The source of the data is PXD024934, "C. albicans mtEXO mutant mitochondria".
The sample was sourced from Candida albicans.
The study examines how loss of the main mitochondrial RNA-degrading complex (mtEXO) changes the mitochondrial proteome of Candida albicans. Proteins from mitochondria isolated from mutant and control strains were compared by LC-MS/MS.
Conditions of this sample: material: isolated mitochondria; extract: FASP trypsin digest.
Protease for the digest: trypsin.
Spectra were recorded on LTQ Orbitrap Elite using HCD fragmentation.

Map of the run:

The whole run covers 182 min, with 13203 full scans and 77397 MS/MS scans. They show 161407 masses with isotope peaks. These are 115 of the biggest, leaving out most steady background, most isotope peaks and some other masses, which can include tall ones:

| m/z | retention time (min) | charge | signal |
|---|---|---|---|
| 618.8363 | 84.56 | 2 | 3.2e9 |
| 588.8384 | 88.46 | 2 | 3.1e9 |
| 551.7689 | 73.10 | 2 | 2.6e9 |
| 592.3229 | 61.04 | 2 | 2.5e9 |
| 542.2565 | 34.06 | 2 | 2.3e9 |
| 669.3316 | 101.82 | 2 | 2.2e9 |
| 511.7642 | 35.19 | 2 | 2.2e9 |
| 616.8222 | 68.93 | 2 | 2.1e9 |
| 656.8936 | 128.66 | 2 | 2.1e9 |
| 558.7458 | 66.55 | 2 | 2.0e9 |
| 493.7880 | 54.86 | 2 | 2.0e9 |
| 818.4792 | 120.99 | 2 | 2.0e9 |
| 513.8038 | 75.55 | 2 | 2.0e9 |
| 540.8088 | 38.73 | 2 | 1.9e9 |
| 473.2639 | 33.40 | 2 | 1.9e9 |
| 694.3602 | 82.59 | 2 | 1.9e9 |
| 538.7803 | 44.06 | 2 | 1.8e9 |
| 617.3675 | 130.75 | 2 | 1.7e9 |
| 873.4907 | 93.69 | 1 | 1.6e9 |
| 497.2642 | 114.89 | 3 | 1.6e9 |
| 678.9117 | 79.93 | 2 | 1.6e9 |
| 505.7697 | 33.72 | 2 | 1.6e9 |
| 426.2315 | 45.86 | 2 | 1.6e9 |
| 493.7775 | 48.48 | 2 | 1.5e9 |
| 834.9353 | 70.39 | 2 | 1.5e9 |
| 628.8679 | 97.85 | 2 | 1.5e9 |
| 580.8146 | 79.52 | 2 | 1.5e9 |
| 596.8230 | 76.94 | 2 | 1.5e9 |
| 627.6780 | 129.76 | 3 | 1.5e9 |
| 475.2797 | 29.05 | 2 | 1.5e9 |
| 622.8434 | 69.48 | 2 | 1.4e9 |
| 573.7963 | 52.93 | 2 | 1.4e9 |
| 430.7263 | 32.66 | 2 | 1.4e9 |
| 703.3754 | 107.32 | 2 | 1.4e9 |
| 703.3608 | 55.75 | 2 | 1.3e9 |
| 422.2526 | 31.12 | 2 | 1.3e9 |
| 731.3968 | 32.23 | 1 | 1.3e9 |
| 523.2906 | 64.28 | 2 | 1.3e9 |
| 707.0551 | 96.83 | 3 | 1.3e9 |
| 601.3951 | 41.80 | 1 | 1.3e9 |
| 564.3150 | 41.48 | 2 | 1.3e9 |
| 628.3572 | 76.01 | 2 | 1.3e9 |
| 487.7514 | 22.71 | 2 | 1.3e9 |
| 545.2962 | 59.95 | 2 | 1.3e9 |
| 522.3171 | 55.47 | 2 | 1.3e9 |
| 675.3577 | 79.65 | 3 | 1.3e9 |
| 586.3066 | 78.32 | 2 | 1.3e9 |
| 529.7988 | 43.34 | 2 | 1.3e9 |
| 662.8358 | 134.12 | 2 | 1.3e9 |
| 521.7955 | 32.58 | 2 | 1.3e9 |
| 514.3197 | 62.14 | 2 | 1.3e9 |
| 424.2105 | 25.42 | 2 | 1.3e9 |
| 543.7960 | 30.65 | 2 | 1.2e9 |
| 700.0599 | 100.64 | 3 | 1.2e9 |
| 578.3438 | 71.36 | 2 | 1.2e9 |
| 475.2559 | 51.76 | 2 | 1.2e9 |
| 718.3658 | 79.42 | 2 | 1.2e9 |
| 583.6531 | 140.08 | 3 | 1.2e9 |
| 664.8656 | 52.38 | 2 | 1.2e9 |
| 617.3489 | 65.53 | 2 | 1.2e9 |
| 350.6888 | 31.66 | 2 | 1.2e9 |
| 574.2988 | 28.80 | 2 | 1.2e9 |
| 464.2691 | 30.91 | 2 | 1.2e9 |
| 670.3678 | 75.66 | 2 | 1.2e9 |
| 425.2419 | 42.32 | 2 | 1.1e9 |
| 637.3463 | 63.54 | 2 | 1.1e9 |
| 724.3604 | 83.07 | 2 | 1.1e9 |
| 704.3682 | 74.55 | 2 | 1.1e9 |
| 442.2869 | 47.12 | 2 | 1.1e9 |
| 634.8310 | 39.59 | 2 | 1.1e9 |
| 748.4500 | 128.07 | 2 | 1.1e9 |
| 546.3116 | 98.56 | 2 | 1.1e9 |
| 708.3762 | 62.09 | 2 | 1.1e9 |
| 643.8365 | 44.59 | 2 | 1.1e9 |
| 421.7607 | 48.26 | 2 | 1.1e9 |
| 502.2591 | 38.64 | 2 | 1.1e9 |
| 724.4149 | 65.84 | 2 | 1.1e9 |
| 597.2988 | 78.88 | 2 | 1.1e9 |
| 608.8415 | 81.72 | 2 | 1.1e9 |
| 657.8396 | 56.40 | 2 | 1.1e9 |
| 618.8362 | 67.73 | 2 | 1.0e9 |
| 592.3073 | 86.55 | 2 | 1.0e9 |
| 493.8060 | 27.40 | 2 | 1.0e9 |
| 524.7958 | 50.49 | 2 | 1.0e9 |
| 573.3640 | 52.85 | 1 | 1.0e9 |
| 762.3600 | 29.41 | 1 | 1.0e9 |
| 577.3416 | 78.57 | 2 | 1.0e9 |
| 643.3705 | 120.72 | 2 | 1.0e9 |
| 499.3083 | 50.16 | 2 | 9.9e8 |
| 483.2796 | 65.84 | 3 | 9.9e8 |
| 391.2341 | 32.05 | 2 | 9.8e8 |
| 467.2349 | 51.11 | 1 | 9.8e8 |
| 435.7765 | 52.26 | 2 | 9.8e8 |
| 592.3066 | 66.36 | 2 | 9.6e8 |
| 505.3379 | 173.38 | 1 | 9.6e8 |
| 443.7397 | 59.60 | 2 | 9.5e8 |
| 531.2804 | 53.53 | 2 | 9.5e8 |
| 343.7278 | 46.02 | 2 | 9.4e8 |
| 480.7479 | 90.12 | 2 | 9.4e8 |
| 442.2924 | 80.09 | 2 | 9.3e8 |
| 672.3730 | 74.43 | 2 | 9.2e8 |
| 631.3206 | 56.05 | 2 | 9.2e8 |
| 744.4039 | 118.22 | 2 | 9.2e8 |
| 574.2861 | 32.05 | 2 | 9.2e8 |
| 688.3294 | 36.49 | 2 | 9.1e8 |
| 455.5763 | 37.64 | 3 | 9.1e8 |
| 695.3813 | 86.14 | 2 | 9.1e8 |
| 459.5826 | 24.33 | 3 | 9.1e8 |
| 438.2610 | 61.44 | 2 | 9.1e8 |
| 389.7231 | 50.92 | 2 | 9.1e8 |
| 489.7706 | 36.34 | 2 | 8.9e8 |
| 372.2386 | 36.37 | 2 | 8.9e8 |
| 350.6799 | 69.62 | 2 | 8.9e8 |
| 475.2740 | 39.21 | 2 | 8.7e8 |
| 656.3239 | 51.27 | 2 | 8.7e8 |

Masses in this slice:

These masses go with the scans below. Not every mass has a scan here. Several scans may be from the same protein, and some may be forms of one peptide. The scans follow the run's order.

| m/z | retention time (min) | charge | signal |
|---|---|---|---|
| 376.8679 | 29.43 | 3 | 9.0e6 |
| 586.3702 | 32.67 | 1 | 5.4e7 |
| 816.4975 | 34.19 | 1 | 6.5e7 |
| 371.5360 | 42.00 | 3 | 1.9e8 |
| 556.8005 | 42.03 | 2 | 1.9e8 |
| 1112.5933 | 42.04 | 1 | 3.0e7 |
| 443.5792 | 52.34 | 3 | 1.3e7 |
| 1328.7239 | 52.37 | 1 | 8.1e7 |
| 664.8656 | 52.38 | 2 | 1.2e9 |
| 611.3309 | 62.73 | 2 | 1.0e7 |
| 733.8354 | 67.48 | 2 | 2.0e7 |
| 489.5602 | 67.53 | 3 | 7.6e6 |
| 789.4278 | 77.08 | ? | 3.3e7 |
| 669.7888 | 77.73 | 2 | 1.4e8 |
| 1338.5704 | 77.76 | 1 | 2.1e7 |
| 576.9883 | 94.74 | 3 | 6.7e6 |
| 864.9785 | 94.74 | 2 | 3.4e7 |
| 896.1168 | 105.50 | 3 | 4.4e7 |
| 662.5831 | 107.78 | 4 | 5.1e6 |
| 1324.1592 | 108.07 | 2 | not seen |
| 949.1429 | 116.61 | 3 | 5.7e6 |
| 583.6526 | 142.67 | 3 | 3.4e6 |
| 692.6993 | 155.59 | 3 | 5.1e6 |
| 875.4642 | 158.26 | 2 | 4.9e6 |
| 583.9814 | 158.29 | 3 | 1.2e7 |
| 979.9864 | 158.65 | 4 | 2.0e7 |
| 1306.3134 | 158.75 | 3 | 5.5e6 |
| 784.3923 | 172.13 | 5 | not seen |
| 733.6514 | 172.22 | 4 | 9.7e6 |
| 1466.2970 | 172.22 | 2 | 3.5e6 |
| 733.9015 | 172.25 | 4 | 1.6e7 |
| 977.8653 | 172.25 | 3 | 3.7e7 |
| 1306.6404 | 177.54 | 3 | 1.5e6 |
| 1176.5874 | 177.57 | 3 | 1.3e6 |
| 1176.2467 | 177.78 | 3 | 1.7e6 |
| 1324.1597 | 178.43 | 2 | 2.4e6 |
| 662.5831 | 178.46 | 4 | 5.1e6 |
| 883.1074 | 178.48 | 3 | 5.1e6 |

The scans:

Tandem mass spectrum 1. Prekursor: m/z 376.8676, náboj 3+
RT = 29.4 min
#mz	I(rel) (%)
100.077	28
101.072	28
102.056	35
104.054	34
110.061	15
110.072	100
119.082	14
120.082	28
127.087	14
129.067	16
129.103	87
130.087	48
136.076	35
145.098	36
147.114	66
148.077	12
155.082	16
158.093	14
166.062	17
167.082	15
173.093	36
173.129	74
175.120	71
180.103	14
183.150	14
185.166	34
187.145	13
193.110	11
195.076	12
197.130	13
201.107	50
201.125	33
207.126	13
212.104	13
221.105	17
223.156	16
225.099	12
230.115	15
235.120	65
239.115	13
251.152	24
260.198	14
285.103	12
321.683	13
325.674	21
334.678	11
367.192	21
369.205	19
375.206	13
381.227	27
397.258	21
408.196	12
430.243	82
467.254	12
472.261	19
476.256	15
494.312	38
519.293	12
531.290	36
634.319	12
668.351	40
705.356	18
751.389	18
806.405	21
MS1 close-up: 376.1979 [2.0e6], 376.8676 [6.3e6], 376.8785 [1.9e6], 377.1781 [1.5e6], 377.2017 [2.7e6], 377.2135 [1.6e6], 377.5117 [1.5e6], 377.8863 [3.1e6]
Fragment matches: 104.054 = immonium M | 110.072 = immonium H | 158.093 = y1-17 | 173.129 = a2 | 175.120 = y1 | 201.125 = b2 | 325.674 = y6-18^2 | 334.678 = y6^2 | 408.196 = y7^2 | 430.243 = y4 | 531.290 = y5 | 668.351 = y6 | 751.389 = y7-64
Best candidate: LSIM[Oxidation]HTPSAR (near certain, 99%)

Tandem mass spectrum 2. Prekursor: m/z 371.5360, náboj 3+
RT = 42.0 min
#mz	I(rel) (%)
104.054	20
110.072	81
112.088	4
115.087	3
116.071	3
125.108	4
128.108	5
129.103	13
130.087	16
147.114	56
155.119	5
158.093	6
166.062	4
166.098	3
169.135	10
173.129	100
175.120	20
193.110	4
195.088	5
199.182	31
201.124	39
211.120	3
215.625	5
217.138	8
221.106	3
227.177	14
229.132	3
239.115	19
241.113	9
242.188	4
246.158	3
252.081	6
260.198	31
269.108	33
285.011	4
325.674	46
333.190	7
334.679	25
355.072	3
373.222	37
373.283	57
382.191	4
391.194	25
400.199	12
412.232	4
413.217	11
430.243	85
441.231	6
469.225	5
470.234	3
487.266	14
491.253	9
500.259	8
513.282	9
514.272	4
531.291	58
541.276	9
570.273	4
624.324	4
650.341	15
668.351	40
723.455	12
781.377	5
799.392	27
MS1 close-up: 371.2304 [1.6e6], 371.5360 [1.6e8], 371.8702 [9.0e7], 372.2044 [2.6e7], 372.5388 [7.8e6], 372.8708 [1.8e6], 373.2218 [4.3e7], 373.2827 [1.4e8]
Compared with scan 1, this peptide measures about 15.99 Da lighter. Recurring here: scan 1's b2, y1, y4, y5, y6 and y6^2. Shifted by that mass, divided by the ion's charge: scan 1's y7^2 to 400.199.
Fragment matches: 104.054 = immonium M | 110.072 = immonium H | 112.088 = immonium R-17 | 158.093 = y1-17 | 173.129 = a2 | 175.120 = y1 | 201.124 = b2 | 211.120 = internal HT-28 | 215.625 = y4^2 | 221.106 = internal HT-18 | 229.132 = y2-17 | 239.115 = internal HT | 241.113 = internal MH-28 | 246.158 = y2 | 269.108 = internal MH | 325.674 = y6-18^2 | 333.190 = y3 | 334.679 = y6^2 | 382.191 = internal IMH | 391.194 = y7-18^2 | 400.199 = y7^2 | 412.232 = y4-18 | 413.217 = y4-17 | 430.243 = y4 | 469.225 = internal SIMH | 491.253 = y9-18^2 | 500.259 = y9^2 | 513.282 = y5-18 | 531.291 = y5 | 650.341 = y6-18 | 668.351 = y6 | 781.377 = y7-18 | 799.392 = y7
Best candidate: LSIMHTPSAR (near certain, 99%)

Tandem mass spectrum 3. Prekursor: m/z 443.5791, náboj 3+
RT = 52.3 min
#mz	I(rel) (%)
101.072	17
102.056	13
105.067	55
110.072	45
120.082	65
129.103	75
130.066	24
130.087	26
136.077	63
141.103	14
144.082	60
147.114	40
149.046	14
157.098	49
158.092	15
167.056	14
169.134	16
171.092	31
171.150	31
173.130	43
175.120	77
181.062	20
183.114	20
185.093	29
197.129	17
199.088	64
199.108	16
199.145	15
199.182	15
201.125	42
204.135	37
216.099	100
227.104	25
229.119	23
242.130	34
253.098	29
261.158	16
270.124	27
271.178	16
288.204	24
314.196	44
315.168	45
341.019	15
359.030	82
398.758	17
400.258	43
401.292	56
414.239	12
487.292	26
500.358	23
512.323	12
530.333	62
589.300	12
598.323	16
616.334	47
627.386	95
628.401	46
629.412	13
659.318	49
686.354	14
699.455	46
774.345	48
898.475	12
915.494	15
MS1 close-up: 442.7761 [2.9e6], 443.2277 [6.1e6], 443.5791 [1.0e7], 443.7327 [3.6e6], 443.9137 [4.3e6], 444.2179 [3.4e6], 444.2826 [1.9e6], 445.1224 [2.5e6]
Fragment matches: 101.072 = immonium Q | 102.056 = immonium E | 158.092 = y1-17 | 175.120 = y1 | 216.099 = b2 | 271.178 = y2-17 | 288.204 = y2 | 314.196 = y5^2 | 315.168 = b3 | 401.292 = y3 | 414.239 = b4 | 512.323 = y4-18 | 530.333 = y4 | 627.386 = y5 | 898.475 = y8-17 | 915.494 = y8
Best candidate: SQVVSNSPEIIR (near certain, 99%)

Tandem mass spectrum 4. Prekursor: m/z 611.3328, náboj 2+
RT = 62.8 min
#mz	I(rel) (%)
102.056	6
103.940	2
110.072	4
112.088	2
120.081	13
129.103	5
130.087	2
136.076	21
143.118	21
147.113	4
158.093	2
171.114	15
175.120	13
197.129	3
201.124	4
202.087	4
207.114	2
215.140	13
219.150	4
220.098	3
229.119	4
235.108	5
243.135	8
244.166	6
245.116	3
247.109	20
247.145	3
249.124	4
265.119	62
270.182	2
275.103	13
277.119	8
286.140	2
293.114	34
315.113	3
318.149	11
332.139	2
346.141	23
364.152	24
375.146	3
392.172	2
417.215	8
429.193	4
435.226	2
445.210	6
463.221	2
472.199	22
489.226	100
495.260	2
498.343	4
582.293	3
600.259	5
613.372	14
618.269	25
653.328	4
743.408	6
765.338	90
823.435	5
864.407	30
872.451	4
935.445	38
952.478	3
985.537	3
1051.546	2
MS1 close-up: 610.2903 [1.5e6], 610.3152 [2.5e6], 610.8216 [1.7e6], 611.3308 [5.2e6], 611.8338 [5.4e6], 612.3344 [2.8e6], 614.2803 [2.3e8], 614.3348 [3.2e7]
Fragment matches: 102.056 = immonium E | 120.081 = immonium F | 129.103 = y1-18 | 130.087 = y1-17 | 143.118 = a2 | 147.113 = y1 | 171.114 = b2 | 270.182 = b3 | 495.260 = y4 | 582.293 = y5 | 653.328 = y6 | 823.435 = y8 | 935.445 = y9-17 | 952.478 = y9 | 1051.546 = y10
Best candidate: AVVEGLASSNFK (very likely, 85%); something else (long shot, 15%)

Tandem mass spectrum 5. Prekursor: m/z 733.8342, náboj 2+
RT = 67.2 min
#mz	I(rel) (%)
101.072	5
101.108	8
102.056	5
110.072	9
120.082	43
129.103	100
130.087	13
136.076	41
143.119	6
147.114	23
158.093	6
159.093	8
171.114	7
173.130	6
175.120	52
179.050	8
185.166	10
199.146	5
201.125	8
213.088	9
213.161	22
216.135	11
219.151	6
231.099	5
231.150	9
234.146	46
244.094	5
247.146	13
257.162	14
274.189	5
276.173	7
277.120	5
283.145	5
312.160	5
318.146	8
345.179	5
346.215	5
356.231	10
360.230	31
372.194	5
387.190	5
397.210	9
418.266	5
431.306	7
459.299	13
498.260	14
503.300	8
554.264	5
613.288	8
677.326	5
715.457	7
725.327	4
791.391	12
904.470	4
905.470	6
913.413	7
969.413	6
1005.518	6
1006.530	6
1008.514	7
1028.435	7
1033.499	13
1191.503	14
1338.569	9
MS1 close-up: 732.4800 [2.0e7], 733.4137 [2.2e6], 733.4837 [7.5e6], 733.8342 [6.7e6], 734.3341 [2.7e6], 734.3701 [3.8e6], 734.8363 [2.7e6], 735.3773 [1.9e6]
Fragment matches: 101.108 = a1 | 120.082 = immonium F | 129.103 = y1-18 | 130.087 = y1-17 | 136.076 = immonium Y | 147.114 = y1 | 159.093 = immonium W | 216.135 = y2-18 | 234.146 = y2 | 276.173 = b2 | 397.210 = y3 | 498.260 = y4 | 554.264 = b4 | 613.288 = y5 | 725.327 = precursor-17^2 | 913.413 = y7 | 969.413 = b7 | 1028.435 = y8 | 1191.503 = y9 | 1338.569 = y10
Best candidate: KFYDNWDTYSK (near certain, 99%)

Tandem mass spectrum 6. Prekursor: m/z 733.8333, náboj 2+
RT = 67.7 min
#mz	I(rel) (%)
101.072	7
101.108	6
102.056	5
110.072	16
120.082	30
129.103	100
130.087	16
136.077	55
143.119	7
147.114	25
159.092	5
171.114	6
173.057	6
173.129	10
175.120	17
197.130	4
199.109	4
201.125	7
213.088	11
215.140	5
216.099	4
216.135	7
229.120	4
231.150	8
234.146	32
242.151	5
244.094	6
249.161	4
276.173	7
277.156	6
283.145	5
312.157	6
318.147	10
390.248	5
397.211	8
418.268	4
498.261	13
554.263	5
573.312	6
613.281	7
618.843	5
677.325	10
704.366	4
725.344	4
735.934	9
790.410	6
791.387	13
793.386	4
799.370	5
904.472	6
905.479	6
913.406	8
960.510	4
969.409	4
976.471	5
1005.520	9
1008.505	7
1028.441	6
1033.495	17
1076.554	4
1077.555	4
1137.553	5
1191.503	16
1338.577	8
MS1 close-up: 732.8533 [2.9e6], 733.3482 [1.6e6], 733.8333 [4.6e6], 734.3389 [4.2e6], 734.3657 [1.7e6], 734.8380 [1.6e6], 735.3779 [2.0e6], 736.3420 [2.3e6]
Same precursor as scan 5. Shared peaks include scan 5's y2, y3, y4, y5, y7, y8, y9 and y10.
Fragment matches: 101.108 = a1 | 120.082 = immonium F | 129.103 = y1-18 | 130.087 = y1-17 | 136.077 = immonium Y | 147.114 = y1 | 159.092 = immonium W | 216.135 = y2-18 | 234.146 = y2 | 276.173 = b2 | 397.211 = y3 | 498.261 = y4 | 554.263 = b4 | 613.281 = y5 | 799.370 = y6 | 913.406 = y7 | 969.409 = b7 | 1028.441 = y8 | 1191.503 = y9 | 1338.577 = y10
Best candidate: KFYDNWDTYSK (very likely, 90%)

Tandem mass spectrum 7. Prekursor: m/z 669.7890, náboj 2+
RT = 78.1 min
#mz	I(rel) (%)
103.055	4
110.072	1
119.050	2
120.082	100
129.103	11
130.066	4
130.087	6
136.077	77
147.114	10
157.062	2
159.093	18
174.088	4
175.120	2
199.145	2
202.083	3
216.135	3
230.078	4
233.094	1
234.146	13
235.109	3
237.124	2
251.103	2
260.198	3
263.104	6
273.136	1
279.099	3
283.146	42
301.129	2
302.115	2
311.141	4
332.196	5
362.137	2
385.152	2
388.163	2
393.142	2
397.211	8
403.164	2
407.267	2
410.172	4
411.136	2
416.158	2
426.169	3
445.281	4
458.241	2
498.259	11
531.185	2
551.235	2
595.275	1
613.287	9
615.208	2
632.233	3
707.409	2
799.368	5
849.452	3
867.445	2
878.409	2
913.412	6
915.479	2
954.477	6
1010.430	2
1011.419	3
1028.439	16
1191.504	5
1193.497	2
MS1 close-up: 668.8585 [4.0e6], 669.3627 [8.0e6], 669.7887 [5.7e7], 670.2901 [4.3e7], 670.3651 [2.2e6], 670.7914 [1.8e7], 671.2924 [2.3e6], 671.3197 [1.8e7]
Against scan 6, the neutral mass is about 128.09 Da lighter. Shared peaks include that scan's y2, y3, y4, y5, y6, y7, y8 and y9. Shifted by that mass: that scan's b4 to 426.169 (b3 here).
Fragment matches: 120.082 = immonium F | 129.103 = y1-18 | 130.087 = y1-17 | 136.077 = immonium Y | 147.114 = y1 | 159.093 = immonium W | 202.083 = internal DN-28 | 216.135 = y2-18 | 230.078 = internal DN | 233.094 = internal YS-18 | 234.146 = y2 | 251.103 = internal YS | 273.136 = internal NW-28 | 279.099 = internal YD | 283.146 = a2 | 301.129 = internal NW | 302.115 = internal WD | 311.141 = b2 | 385.152 = internal WDT-18 | 393.142 = internal YDN | 397.211 = y3 | 403.164 = internal WDT | 416.158 = internal DNW | 426.169 = b3 | 498.259 = y4 | 531.185 = internal DNWD | 595.275 = y5-18 | 613.287 = y5 | 799.368 = y6 | 913.412 = y7 | 1010.430 = y8-18 | 1011.419 = y8-17 | 1028.439 = y8 | 1191.504 = y9
Best candidate: FYDNWDTYSK (near certain, 99%)

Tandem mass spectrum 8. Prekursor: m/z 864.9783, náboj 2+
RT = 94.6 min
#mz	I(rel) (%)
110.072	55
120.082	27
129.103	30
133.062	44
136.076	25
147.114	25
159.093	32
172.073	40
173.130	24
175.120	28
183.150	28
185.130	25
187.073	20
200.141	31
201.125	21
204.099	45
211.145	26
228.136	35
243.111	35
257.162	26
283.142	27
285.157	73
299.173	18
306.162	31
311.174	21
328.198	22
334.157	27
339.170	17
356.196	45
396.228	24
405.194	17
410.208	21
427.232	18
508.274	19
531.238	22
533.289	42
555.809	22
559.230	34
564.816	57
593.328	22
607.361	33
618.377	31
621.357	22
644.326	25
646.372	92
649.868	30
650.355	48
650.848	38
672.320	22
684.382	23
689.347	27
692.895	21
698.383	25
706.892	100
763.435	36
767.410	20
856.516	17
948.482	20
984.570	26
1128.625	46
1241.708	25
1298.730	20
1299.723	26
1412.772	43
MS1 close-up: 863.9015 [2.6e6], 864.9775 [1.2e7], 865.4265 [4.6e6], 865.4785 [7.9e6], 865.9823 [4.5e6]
Fragment matches: 110.072 = immonium H | 133.062 = y1 | 183.150 = a2 | 187.073 = y2-17 | 204.099 = y2 | 211.145 = b2 | 228.136 = internal GIG | 283.142 = internal PAN | 285.157 = internal IGN | 299.173 = y3-18 | 356.196 = internal GNIA | 396.228 = b4 | 533.289 = internal PANLH | 555.809 = b11-18^2 | 564.816 = b11^2 | 618.377 = a6 | 621.357 = b12^2 | 646.372 = b6 | 649.868 = b13^2 | 698.383 = b14-17^2 | 706.892 = b14^2 | 763.435 = b15^2 | 856.516 = b8 | 984.570 = b9 | 1128.625 = b11 | 1241.708 = b12 | 1298.730 = b13 | 1299.723 = b13 13C | 1412.772 = b14
Best candidate: LPANLHPLQSGIGNIAN (near certain, 98%)

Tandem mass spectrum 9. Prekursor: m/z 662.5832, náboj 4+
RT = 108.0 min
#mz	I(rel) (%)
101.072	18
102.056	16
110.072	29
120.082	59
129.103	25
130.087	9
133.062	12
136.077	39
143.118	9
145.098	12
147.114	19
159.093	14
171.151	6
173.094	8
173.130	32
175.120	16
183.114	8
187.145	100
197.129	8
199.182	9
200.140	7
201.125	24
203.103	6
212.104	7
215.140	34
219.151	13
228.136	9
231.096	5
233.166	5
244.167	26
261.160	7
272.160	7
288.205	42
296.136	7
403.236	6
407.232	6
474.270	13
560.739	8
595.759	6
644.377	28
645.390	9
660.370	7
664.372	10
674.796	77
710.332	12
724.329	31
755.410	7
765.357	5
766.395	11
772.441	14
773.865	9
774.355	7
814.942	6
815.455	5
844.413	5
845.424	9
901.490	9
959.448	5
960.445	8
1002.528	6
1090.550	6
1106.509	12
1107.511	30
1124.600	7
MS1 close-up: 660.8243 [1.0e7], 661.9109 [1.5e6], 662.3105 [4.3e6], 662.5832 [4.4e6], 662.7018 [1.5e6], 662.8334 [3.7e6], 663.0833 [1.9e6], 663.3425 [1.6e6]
Fragment matches: 101.072 = immonium Q | 102.056 = immonium E | 110.072 = immonium H | 175.120 = y1 | 288.205 = y2 | 296.136 = b3 | 403.236 = y3 | 474.270 = y4 | 560.739 = b10^2 | 644.377 = y6 | 674.796 = b12^2 | 724.329 = b13^2 | 755.410 = y7-17 | 765.357 = b14-17^2 | 772.441 = y7 | 773.865 = b14^2 | 1002.528 = y9
Best candidate: ASHVDQTEHDLDVVVTEQGLADLR (near certain, 99%)

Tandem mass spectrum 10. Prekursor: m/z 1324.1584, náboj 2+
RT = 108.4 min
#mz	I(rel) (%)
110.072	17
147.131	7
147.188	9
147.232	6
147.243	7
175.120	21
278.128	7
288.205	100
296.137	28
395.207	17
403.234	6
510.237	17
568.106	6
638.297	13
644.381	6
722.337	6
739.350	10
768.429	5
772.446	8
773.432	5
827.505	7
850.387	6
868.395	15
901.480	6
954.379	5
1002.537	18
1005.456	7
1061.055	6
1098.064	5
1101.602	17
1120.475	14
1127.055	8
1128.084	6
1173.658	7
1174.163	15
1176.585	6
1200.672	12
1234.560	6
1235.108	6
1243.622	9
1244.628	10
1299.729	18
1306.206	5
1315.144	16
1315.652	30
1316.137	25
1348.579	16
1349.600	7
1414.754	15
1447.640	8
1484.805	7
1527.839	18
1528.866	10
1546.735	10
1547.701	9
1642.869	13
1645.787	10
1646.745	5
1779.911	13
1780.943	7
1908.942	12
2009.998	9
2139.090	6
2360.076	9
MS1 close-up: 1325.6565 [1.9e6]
The same neutral mass as scan 9, in a different charge state and at about the same time. Shared peaks include that scan's b3, y1, y2, y3, y6, y7 and y9.
Fragment matches: 110.072 = immonium H | 175.120 = y1 | 278.128 = b3-18 | 288.205 = y2 | 296.137 = b3 | 395.207 = b4 | 403.234 = y3 | 510.237 = b5 | 638.297 = b6 | 644.381 = y6 | 739.350 = b7 | 772.446 = y7 | 850.387 = b8-18 | 868.395 = b8 | 901.480 = y8 | 1002.537 = y9 | 1005.456 = b9 | 1101.602 = y10 | 1120.475 = b10 | 1127.055 = y20^2 | 1176.585 = y21^2 | 1200.672 = y11 | 1299.729 = y12 | 1315.144 = precursor-18^2 | 1315.652 = precursor-17^2 | 1348.579 = b12 | 1414.754 = y13 | 1447.640 = b13 | 1527.839 = y14 | 1546.735 = b14 | 1642.869 = y15 | 1645.787 = b15 | 1779.911 = y16 | 1908.942 = y17 | 2009.998 = y18 | 2360.076 = b22
Best candidate: ASHVDQTEHDLDVVVTEQGLADLR (near certain, 99%)

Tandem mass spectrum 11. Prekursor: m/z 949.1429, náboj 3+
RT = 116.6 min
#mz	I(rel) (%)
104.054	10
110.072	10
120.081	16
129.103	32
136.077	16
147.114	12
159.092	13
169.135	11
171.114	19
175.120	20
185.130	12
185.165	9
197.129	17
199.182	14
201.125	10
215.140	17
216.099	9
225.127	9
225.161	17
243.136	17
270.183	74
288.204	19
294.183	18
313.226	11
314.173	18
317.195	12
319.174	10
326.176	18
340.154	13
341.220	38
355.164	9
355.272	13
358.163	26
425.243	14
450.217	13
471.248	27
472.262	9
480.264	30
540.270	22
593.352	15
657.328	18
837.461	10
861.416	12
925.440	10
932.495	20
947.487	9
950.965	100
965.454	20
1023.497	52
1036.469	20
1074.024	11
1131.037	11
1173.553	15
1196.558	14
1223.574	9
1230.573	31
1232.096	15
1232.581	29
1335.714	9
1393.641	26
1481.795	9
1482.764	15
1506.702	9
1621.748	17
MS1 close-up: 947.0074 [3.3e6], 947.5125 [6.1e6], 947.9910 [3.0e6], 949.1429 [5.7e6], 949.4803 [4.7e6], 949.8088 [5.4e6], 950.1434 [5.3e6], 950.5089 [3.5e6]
Fragment matches: 104.054 = immonium M | 110.072 = immonium H | 136.077 = immonium Y | 171.114 = b2 | 175.120 = y1 | 270.183 = b3 | 319.174 = y3 | 326.176 = internal PVE | 341.220 = internal GVIA | 425.243 = internal PVEV | 450.217 = y4 | 540.270 = internal PVEVD | 925.440 = y17^2 | 965.454 = y9 | 1023.497 = y19^2 | 1074.024 = y20^2 | 1131.037 = y21^2 | 1173.553 = y11 | 1196.558 = y22^2 | 1223.574 = y23-17^2 | 1230.573 = y12 | 1232.096 = y23^2 | 1393.641 = y13 | 1506.702 = y14 | 1621.748 = y15
Best candidate: LGVIAMNTPVEVDIYGHANSTNVMGSR (near certain, 99%)

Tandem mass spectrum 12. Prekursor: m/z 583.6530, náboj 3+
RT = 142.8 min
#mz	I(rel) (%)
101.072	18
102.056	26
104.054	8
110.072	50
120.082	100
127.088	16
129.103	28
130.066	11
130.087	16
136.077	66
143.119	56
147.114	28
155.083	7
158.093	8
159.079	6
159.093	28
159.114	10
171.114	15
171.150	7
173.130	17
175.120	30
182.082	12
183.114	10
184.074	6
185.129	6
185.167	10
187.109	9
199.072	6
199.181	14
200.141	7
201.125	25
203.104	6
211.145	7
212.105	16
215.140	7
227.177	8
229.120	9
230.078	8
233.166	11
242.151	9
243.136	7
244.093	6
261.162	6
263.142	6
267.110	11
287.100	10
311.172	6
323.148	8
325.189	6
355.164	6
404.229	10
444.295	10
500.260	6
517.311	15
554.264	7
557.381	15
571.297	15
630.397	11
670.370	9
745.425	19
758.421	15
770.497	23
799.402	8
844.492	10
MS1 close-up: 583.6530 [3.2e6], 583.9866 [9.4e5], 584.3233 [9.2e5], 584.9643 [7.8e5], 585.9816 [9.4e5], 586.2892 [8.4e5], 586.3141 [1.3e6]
Fragment matches: 102.056 = immonium E | 110.072 = immonium H | 120.082 = immonium F | 129.103 = y1-18 | 130.087 = y1-17 | 143.119 = a2 | 147.114 = y1 | 171.114 = b2 | 242.151 = b3 | 323.148 = internal ANH
Best candidate: GIANHLIEFLEHEVK (toss-up, 60%); something else (toss-up, 40%)

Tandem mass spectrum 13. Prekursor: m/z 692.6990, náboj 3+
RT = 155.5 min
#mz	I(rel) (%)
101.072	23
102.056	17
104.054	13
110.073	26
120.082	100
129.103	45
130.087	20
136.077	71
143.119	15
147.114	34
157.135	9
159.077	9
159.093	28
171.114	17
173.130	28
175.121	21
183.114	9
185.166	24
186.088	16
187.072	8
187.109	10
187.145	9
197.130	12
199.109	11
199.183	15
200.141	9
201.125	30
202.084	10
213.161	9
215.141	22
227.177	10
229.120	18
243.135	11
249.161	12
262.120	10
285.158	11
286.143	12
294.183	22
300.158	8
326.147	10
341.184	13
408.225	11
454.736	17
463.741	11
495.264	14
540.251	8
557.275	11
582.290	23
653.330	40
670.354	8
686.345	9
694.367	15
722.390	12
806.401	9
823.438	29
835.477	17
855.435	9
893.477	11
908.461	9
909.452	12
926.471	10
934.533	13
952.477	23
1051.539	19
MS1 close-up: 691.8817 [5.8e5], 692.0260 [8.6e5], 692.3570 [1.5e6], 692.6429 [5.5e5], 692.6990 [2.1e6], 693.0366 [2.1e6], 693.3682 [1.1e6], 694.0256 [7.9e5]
Relative to scan 4, this peptide measures about 854.42 Da heavier. Recurring here: scan 4's y1, y4, y5, y6, y8, y9 and y10.
Fragment matches: 101.072 = a1 | 102.056 = immonium E | 120.082 = immonium F | 129.103 = y1-18 | 130.087 = y1-17 | 147.114 = y1 | 285.158 = internal IGN | 286.143 = internal VEG | 294.183 = y2 | 300.158 = internal EGL | 408.225 = y3 | 495.264 = y4 | 557.275 = b6 | 582.290 = y5 | 653.330 = y6 | 670.354 = b7 | 806.401 = y8-17 | 823.438 = y8 | 855.435 = b9 | 893.477 = y18-18^2 | 908.461 = b10-18 | 909.452 = b10-17 | 926.471 = b10 | 952.477 = y9 | 1051.539 = y10
Best candidate: QSGIGNIANAVVEGLASSNFK (near certain, 99%)

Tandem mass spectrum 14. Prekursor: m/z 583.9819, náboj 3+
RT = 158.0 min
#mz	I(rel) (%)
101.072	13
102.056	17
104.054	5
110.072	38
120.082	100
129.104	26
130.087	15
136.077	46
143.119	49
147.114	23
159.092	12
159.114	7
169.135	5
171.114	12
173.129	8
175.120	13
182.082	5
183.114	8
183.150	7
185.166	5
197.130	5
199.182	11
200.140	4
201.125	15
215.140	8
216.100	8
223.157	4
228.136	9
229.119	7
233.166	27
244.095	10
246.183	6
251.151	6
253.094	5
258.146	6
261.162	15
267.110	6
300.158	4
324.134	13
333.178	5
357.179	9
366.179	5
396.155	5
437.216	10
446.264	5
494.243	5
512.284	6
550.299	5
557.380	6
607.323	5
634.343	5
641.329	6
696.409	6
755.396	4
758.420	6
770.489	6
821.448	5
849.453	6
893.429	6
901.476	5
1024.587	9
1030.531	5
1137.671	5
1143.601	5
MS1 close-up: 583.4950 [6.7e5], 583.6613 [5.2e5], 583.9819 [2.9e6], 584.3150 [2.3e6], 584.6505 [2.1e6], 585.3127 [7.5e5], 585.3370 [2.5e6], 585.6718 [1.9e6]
Fragment matches: 102.056 = immonium E | 110.072 = immonium H | 120.082 = immonium F | 129.104 = y1-18 | 130.087 = y1-17 | 143.119 = a2 | 147.114 = y1 | 171.114 = b2 | 201.125 = internal EV-28 | 223.157 = internal HL-28 | 229.119 = internal EV | 233.166 = internal FL-28 | 246.183 = y2 | 251.151 = internal HL | 253.094 = internal N[Deamidated]H | 261.162 = internal FL | 267.110 = internal EH | 300.158 = internal IAN[Deamidated] | 324.134 = internal AN[Deamidated]H | 357.179 = b4 | 366.179 = internal N[Deamidated]HL | 396.155 = internal EHE | 437.216 = internal IAN[Deamidated]H | 494.243 = b5 | 512.284 = y4 | 607.323 = b6 | 641.329 = y5 | 849.453 = b8 | 901.476 = y7 | 1030.531 = y8 | 1143.601 = y9
Best candidate: GIAN[Deamidated]HLIEFLEHEVK (very likely, 95%)

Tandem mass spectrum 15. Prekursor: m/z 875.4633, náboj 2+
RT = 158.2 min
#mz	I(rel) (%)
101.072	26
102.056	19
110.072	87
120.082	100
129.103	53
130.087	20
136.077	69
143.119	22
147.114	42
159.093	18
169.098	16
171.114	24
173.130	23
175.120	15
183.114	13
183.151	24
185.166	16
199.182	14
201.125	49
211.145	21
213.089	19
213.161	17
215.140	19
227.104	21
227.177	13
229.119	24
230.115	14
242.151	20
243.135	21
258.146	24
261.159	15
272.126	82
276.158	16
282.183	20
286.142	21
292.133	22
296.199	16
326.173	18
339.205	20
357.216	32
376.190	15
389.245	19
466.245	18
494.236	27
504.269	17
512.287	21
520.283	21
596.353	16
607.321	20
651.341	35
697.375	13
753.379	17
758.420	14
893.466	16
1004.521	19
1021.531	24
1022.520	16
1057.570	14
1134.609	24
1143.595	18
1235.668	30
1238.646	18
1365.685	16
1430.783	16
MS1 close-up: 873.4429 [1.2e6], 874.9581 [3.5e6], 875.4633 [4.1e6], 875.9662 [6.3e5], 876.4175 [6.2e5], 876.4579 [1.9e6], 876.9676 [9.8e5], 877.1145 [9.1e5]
Fragment matches: 101.072 = immonium Q | 102.056 = immonium E | 120.082 = immonium F | 129.103 = a2 | 130.087 = y1-17 | 147.114 = y1 | 258.146 = y2-18 | 272.126 = b3 | 276.158 = y2 | 286.142 = internal GDL | 376.190 = internal IFD | 389.245 = y3 | 504.269 = y4 | 651.341 = y5 | 893.466 = y7 | 1021.531 = y8 | 1134.609 = y9 | 1235.668 = y10
Best candidate: VGDLETLQEIFDLEK as its M+1 isotope (very likely, 90%)

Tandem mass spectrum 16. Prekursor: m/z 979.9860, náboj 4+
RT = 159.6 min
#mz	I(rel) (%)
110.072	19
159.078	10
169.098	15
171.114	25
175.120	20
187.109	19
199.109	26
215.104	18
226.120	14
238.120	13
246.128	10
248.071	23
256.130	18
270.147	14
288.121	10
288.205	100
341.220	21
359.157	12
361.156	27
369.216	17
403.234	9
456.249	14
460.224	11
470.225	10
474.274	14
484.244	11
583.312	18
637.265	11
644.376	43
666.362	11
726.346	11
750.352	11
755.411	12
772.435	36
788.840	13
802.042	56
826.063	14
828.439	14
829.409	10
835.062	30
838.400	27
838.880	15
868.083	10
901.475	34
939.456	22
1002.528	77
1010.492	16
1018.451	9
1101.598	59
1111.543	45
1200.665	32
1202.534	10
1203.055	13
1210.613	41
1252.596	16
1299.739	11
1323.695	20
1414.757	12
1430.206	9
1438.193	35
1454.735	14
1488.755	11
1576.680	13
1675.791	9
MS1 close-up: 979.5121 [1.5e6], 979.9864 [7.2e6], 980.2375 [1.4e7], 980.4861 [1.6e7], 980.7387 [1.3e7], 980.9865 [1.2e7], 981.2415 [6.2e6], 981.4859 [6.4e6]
Against scan 9, this peptide measures about 1269.61 Da heavier. Shared peaks include scan 9's y1, y2, y3, y4, y6, y7 and y9.
Fragment matches: 110.072 = immonium H | 159.078 = internal TG | 171.114 = internal GL | 175.120 = y1 | 187.109 = a2 | 199.109 = internal PT | 215.104 = b2 | 238.120 = internal PTG-18 | 248.071 = internal SC[Carbamidomethyl] | 256.130 = internal PTG | 288.205 = y2 | 359.157 = internal QTE | 361.156 = internal LSC[Carbamidomethyl] | 369.216 = internal PTGL | 403.234 = y3 | 456.249 = internal PTGLS | 460.224 = internal SC[Carbamidomethyl]IV | 470.225 = b5 | 474.274 = y4 | 583.312 = b6 | 644.376 = y6 | 755.411 = y7-17 | 772.435 = y7 | 835.062 = b23^3 | 901.475 = y8 | 939.456 = b26^3 | 1002.528 = y9 | 1101.598 = y10 | 1200.665 = y11 | 1299.739 = y12 | 1414.757 = y13
Best candidate: VDPTGLSC[Carbamidomethyl]IVPMASHVDQTEHDLDVVVTEQGLADLR (very likely, 90%)

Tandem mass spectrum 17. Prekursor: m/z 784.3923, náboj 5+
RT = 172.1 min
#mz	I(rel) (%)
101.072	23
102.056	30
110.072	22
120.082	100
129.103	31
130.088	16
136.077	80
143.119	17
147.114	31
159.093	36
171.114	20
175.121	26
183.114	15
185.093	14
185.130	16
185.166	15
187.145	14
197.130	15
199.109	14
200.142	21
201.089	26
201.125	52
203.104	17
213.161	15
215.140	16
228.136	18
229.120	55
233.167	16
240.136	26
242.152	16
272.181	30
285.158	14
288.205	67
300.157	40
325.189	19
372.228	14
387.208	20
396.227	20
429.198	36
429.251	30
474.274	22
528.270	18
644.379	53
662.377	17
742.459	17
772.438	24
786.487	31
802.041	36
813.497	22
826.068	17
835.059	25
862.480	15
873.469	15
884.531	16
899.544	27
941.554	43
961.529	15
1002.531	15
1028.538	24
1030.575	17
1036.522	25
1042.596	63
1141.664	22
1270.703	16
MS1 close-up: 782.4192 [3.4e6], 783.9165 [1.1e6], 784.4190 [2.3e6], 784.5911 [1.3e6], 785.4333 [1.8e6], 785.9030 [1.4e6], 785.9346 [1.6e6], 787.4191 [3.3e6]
Fragment matches: 101.072 = immonium Q | 102.056 = immonium E | 110.072 = immonium H | 175.121 = y1 | 288.205 = y2 | 474.274 = y4 | 644.379 = y6 | 772.438 = y7 | 835.059 = b23^3 | 1002.531 = y9
Best candidate: VDPTGLSC[Carbamidomethyl]IVPMASHVDQTEHDLDVVVTEQGLADLR as its M+1 isotope (toss-up, 60%); something else (toss-up, 40%)

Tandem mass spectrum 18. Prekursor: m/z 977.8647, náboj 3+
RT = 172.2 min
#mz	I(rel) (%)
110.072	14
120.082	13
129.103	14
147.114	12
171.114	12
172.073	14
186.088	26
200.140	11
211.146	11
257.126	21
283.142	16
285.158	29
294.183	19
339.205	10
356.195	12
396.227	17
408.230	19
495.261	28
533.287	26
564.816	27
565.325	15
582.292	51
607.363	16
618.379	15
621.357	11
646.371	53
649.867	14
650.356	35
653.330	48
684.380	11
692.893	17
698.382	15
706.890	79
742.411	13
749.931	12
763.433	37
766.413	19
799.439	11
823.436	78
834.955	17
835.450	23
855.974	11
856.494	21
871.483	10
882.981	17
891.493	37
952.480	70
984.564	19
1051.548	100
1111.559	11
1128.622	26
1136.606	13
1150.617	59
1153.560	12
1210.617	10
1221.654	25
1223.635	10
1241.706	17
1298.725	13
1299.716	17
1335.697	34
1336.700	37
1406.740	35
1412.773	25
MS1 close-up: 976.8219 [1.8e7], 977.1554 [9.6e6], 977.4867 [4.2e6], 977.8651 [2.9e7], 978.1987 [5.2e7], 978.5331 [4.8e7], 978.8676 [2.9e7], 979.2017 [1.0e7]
Against scan 13, this peptide measures about 855.50 Da heavier. The peaks in common include that scan's y2, y3, y4, y5, y6, y8, y9 and y10. Moved by the same mass: that scan's b6 to 1412.773 (b14 here).
Fragment matches: 110.072 = immonium H | 120.082 = immonium F | 129.103 = y1-18 | 147.114 = y1 | 171.114 = internal GI | 172.073 = internal GN | 186.088 = internal AN | 211.146 = b2 | 257.126 = internal ANA | 283.142 = internal PAN | 285.158 = internal IGN | 294.183 = y2 | 339.205 = internal PLQ | 356.195 = internal GNIA | 396.227 = b4 | 408.230 = y3 | 495.261 = y4 | 533.287 = internal PANLH | 564.816 = b11^2 | 582.292 = y5 | 618.379 = a6 | 621.357 = b12^2 | 646.371 = b6 | 649.867 = b13^2 | 653.330 = y6 | 698.382 = b14-17^2 | 706.890 = b14^2 | 763.433 = b15^2 | 766.413 = y7 | 823.436 = y8 | 855.974 = b17^2 | 882.981 = b18-17^2 | 891.493 = b18^2 | 952.480 = y9 | 984.564 = b9 | 1051.548 = y10 | 1128.622 = b11 | 1150.617 = y11 | 1221.654 = y12 | 1241.706 = b12 | 1298.725 = b13 | 1335.697 = y13 | 1336.700 = y13 13C | 1406.740 = y14 | 1412.773 = b14
Best candidate: LPANLHPLQSGIGNIANAVVEGLASSNFK (near certain, 98%)

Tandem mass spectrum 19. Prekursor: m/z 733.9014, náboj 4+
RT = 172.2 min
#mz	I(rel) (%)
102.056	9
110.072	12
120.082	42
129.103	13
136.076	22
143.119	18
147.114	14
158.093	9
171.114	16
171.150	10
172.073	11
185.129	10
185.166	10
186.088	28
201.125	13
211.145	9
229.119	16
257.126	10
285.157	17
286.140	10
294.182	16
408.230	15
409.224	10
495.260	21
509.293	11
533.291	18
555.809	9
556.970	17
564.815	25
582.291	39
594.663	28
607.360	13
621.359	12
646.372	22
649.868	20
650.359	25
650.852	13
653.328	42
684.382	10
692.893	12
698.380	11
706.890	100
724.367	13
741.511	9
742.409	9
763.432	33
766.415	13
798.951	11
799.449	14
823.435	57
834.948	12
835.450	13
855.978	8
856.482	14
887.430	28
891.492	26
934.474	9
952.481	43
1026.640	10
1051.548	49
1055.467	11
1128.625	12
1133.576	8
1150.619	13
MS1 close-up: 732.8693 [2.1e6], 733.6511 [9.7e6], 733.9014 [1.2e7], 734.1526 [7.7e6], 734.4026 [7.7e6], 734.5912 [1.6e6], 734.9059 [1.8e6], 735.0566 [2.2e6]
Fragment matches: 102.056 = immonium E | 110.072 = immonium H | 120.082 = immonium F | 129.103 = y1-18 | 143.119 = internal GI-28 | 147.114 = y1 | 158.093 = internal AN-28 | 171.114 = internal GI | 172.073 = internal GN | 185.129 = internal IA | 186.088 = internal AN | 201.125 = internal VE-28 | 211.145 = b2 | 229.119 = internal VE | 257.126 = internal ANA | 285.157 = internal IGN | 286.140 = internal VEG | 294.182 = y2 | 408.230 = y3 | 495.260 = y4 | 533.291 = internal PANLH | 555.809 = b11-18^2 | 564.815 = b11^2 | 582.291 = y5 | 621.359 = b12^2 | 646.372 = b6 | 649.868 = b13^2 | 653.328 = y6 | 698.380 = b14-17^2 | 706.890 = b14^2 | 763.432 = b15^2 | 766.415 = y7 | 798.951 = b16^2 | 799.449 = b16^2 13C | 823.435 = y8 | 855.978 = b17^2 | 856.482 = b17^2 13C | 891.492 = b18^2 | 934.474 = y9-18 | 952.481 = y9 | 1051.548 = y10 | 1128.625 = b11 | 1150.619 = y11
Best candidate: LPANLHPLQSGIGNIANAVVEGLASSNFK as its M+1 isotope (near certain, 99%)

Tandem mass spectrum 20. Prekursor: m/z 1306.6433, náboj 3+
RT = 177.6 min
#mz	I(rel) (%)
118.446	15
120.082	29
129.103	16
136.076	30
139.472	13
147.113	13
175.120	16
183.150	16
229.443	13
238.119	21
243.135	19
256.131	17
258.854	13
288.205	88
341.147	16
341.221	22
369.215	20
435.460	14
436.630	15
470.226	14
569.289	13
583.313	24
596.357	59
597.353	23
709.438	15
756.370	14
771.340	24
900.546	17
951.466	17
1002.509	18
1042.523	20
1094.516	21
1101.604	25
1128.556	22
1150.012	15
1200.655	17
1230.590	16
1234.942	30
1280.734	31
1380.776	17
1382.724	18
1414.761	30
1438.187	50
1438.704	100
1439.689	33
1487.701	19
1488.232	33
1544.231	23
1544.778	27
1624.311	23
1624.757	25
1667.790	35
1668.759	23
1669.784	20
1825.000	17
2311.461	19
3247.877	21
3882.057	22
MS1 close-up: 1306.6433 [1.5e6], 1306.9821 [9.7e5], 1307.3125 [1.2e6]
Relative to scan 16, this peptide measures about 0.99 Da heavier. Shared peaks include that scan's b5, b6, y1, y2, y10, y11 and y13.
Fragment matches: 175.120 = y1 | 238.119 = internal PTG-18 | 256.131 = internal PTG | 288.205 = y2 | 369.215 = internal PTGL | 470.226 = b5 | 583.313 = b6 | 1042.523 = b10 | 1101.604 = y10 | 1200.655 = y11 | 1414.761 = y13 | 1438.704 = y26^2 | 1488.232 = y27^2 | 1544.778 = y28^2
Best candidate: VDPTGLSC[Carbamidomethyl]IVPMASHVDQ[Deamidated]TEHDLDVVVTEQGLADLR (likely, 65%); VDPTGLSC[Carbamidomethyl]IVPMASHVDQTEHDLDVVVTEQGLADLR as its M+1 isotope (long shot, 10%); something else (long shot, 25%)
Deamidation and a 13C precursor both add about 1 Da.

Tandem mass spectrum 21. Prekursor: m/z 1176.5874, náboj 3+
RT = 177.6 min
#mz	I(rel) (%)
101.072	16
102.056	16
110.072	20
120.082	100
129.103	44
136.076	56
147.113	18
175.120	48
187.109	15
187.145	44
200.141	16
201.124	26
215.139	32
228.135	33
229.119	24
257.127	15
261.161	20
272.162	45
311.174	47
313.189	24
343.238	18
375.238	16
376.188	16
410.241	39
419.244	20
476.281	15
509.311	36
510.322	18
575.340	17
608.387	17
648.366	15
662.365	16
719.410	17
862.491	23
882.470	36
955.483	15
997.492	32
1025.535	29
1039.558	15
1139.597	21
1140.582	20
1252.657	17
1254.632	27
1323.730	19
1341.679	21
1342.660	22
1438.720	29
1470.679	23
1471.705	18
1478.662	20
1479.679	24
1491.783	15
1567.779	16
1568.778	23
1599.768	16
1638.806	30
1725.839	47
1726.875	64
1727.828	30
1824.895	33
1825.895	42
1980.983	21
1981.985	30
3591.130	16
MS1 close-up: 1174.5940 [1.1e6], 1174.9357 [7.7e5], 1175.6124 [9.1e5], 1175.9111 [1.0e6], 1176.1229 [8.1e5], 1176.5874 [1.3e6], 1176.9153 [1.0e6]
Fragment matches: 101.072 = immonium Q | 102.056 = immonium E | 120.082 = immonium F | 136.076 = immonium Y | 175.120 = y1 | 200.141 = a2 | 228.135 = b2 | 311.174 = b3-18 | 375.238 = y3 | 376.188 = internal FLD | 410.241 = b4-18 | 476.281 = y4 | 648.366 = y6 | 719.410 = y7 | 882.470 = y8 | 997.492 = y9 | 1039.558 = b9-17 | 1254.632 = y12 | 1341.679 = y13 | 1470.679 = y14 | 1599.768 = y15-18
Best candidate: NLTVWTEVLQDSFLDFFESGSLDYATATSIR as its M+2 isotope (very likely, 85%); something else (long shot, 15%)

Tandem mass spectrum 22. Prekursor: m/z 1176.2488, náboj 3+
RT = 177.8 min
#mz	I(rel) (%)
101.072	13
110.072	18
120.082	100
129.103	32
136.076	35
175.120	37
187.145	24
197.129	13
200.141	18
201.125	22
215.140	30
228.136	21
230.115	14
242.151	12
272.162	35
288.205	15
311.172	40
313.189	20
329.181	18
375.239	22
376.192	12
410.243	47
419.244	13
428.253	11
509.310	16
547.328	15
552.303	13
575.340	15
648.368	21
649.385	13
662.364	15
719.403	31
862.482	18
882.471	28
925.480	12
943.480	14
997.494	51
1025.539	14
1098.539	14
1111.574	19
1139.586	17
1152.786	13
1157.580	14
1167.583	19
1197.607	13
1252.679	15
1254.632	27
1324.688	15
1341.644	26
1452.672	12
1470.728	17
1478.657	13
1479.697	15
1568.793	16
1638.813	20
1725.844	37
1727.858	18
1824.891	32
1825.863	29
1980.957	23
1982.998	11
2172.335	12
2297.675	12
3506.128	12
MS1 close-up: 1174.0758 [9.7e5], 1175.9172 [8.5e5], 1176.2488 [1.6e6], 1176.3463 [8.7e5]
Fragment matches: 101.072 = immonium Q | 120.082 = immonium F | 136.076 = immonium Y | 175.120 = y1 | 187.145 = internal LT-28 | 197.129 = internal LT-18 | 200.141 = a2 | 201.125 = internal TV | 215.140 = internal LT | 228.136 = b2 | 242.151 = internal LQ | 288.205 = y2 | 311.172 = b3-18 | 329.181 = b3 | 375.239 = y3 | 410.243 = b4-18 | 428.253 = b4 | 547.328 = y5 | 648.368 = y6 | 719.403 = y7 | 882.471 = y8 | 925.480 = b8-18 | 943.480 = b8 | 997.494 = y9 | 1167.583 = b10-17 | 1197.607 = y11 | 1254.632 = y12 | 1341.644 = y13 | 1452.672 = y14-18 | 1470.728 = y14
Best candidate: NLTVWTEVLQDSFLDFFESGSLDYATATSIR as its M+1 isotope (near certain, 98%)

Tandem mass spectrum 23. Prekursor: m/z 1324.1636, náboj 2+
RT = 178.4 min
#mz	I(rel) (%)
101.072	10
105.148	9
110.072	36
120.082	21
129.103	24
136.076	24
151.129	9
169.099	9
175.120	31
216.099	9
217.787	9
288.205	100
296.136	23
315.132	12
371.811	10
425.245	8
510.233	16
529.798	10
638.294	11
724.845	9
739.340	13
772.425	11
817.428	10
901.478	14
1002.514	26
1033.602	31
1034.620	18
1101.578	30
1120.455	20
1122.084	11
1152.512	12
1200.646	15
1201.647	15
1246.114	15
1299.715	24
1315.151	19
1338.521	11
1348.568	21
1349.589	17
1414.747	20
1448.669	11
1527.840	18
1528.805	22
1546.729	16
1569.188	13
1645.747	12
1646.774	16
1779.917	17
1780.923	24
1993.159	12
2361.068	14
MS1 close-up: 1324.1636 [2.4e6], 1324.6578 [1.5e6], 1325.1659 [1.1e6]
The same neutral mass as scan 9, in a different charge state, but 70 min later. Recurring here: scan 9's b3, y1, y2, y7 and y9.
Fragment matches: 101.072 = immonium Q | 110.072 = immonium H | 175.120 = y1 | 288.205 = y2 | 296.136 = b3 | 510.233 = b5 | 638.294 = b6 | 739.340 = b7 | 772.425 = y7 | 901.478 = y8 | 1002.514 = y9 | 1101.578 = y10 | 1120.455 = b10 | 1200.646 = y11 | 1201.647 = y11 13C | 1299.715 = y12 | 1315.151 = precursor-18^2 | 1348.568 = b12 | 1414.747 = y13 | 1527.840 = y14 | 1546.729 = b14 | 1779.917 = y16 | 1780.923 = y16 13C
Best candidate: ASHVDQTEHDLDVVVTEQGLADLR (near certain, 99%)

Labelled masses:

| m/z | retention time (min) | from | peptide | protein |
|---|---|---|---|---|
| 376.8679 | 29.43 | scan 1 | LSIM[Oxidation]HTPSAR | ACH1 |
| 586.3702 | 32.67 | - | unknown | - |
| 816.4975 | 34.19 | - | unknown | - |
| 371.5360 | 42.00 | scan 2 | LSIMHTPSAR | ACH1 |
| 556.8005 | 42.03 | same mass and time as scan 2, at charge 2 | LSIMHTPSAR | ACH1 |
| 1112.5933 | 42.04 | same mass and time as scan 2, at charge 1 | LSIMHTPSAR | ACH1 |
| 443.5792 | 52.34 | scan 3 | SQVVSNSPEIIR | ACH1 |
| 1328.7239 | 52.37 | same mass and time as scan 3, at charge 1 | SQVVSNSPEIIR | ACH1 |
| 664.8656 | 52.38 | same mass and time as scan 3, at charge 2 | SQVVSNSPEIIR | ACH1 |
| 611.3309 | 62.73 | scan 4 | AVVEGLASSNFK | ACH1 |
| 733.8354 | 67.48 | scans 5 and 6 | KFYDNWDTYSK | ACH1 |
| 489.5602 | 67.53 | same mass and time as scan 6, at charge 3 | KFYDNWDTYSK | ACH1 |
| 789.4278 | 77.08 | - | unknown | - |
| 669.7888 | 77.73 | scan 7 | FYDNWDTYSK | ACH1 |
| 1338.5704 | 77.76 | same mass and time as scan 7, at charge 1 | FYDNWDTYSK | ACH1 |
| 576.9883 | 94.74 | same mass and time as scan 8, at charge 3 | LPANLHPLQSGIGNIAN | ACH1 |
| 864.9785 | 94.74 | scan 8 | LPANLHPLQSGIGNIAN | ACH1 |
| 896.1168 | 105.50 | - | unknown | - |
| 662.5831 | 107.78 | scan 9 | ASHVDQTEHDLDVVVTEQGLADLR | ACH1 |
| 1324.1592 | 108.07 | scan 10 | ASHVDQTEHDLDVVVTEQGLADLR | ACH1 |
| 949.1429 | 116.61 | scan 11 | LGVIAMNTPVEVDIYGHANSTNVMGSR | ACH1 |
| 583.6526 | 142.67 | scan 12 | GIANHLIEFLEHEVK (uncertain) | ACH1, if the peptide is right |
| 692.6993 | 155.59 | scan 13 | QSGIGNIANAVVEGLASSNFK | ACH1 |
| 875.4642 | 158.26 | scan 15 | VGDLETLQEIFDLEK as its M+1 isotope | - |
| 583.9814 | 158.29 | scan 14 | GIAN[Deamidated]HLIEFLEHEVK | ACH1 |
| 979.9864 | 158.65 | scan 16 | VDPTGLSC[Carbamidomethyl]IVPMASHVDQTEHDLDVVVTEQGLADLR | ACH1 |
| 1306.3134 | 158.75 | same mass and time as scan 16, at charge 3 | VDPTGLSC[Carbamidomethyl]IVPMASHVDQTEHDLDVVVTEQGLADLR | ACH1 |
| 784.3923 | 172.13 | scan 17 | VDPTGLSC[Carbamidomethyl]IVPMASHVDQTEHDLDVVVTEQGLADLR as its M+1 isotope (uncertain) | ACH1, if the peptide is right |
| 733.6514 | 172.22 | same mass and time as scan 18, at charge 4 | LPANLHPLQSGIGNIANAVVEGLASSNFK | ACH1 |
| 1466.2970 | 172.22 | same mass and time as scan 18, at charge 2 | LPANLHPLQSGIGNIANAVVEGLASSNFK | ACH1 |
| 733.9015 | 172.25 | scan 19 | LPANLHPLQSGIGNIANAVVEGLASSNFK as its M+1 isotope | ACH1 |
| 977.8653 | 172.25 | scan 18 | LPANLHPLQSGIGNIANAVVEGLASSNFK | ACH1 |
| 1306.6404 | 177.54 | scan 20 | VDPTGLSC[Carbamidomethyl]IVPMASHVDQ[Deamidated]TEHDLDVVVTEQGLADLR (uncertain) | ACH1, if the peptide is right |
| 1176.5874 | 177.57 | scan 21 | NLTVWTEVLQDSFLDFFESGSLDYATATSIR as its M+2 isotope | ACH1 |
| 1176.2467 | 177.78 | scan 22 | NLTVWTEVLQDSFLDFFESGSLDYATATSIR as its M+1 isotope | ACH1 |
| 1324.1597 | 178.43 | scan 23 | ASHVDQTEHDLDVVVTEQGLADLR | ACH1 |
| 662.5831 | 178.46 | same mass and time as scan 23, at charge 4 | ASHVDQTEHDLDVVVTEQGLADLR | ACH1 |
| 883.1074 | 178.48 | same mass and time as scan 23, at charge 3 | ASHVDQTEHDLDVVVTEQGLADLR | ACH1 |

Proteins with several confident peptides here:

- Scans 1, 2, 3, 4, 5, 6, 7, 8, 9, 10, 11, 13, 14, 16, 18, 19, 21, 22 and 23: 13 peptides of Acetyl-CoA hydrolase (ACH1, P83773). These scans cover residues 247-261, 265-324, 332-342, 348-359, 361-387, 404-413 and 417-452 of its 524 residues. Scans 12, 17 and 20 may belong here too.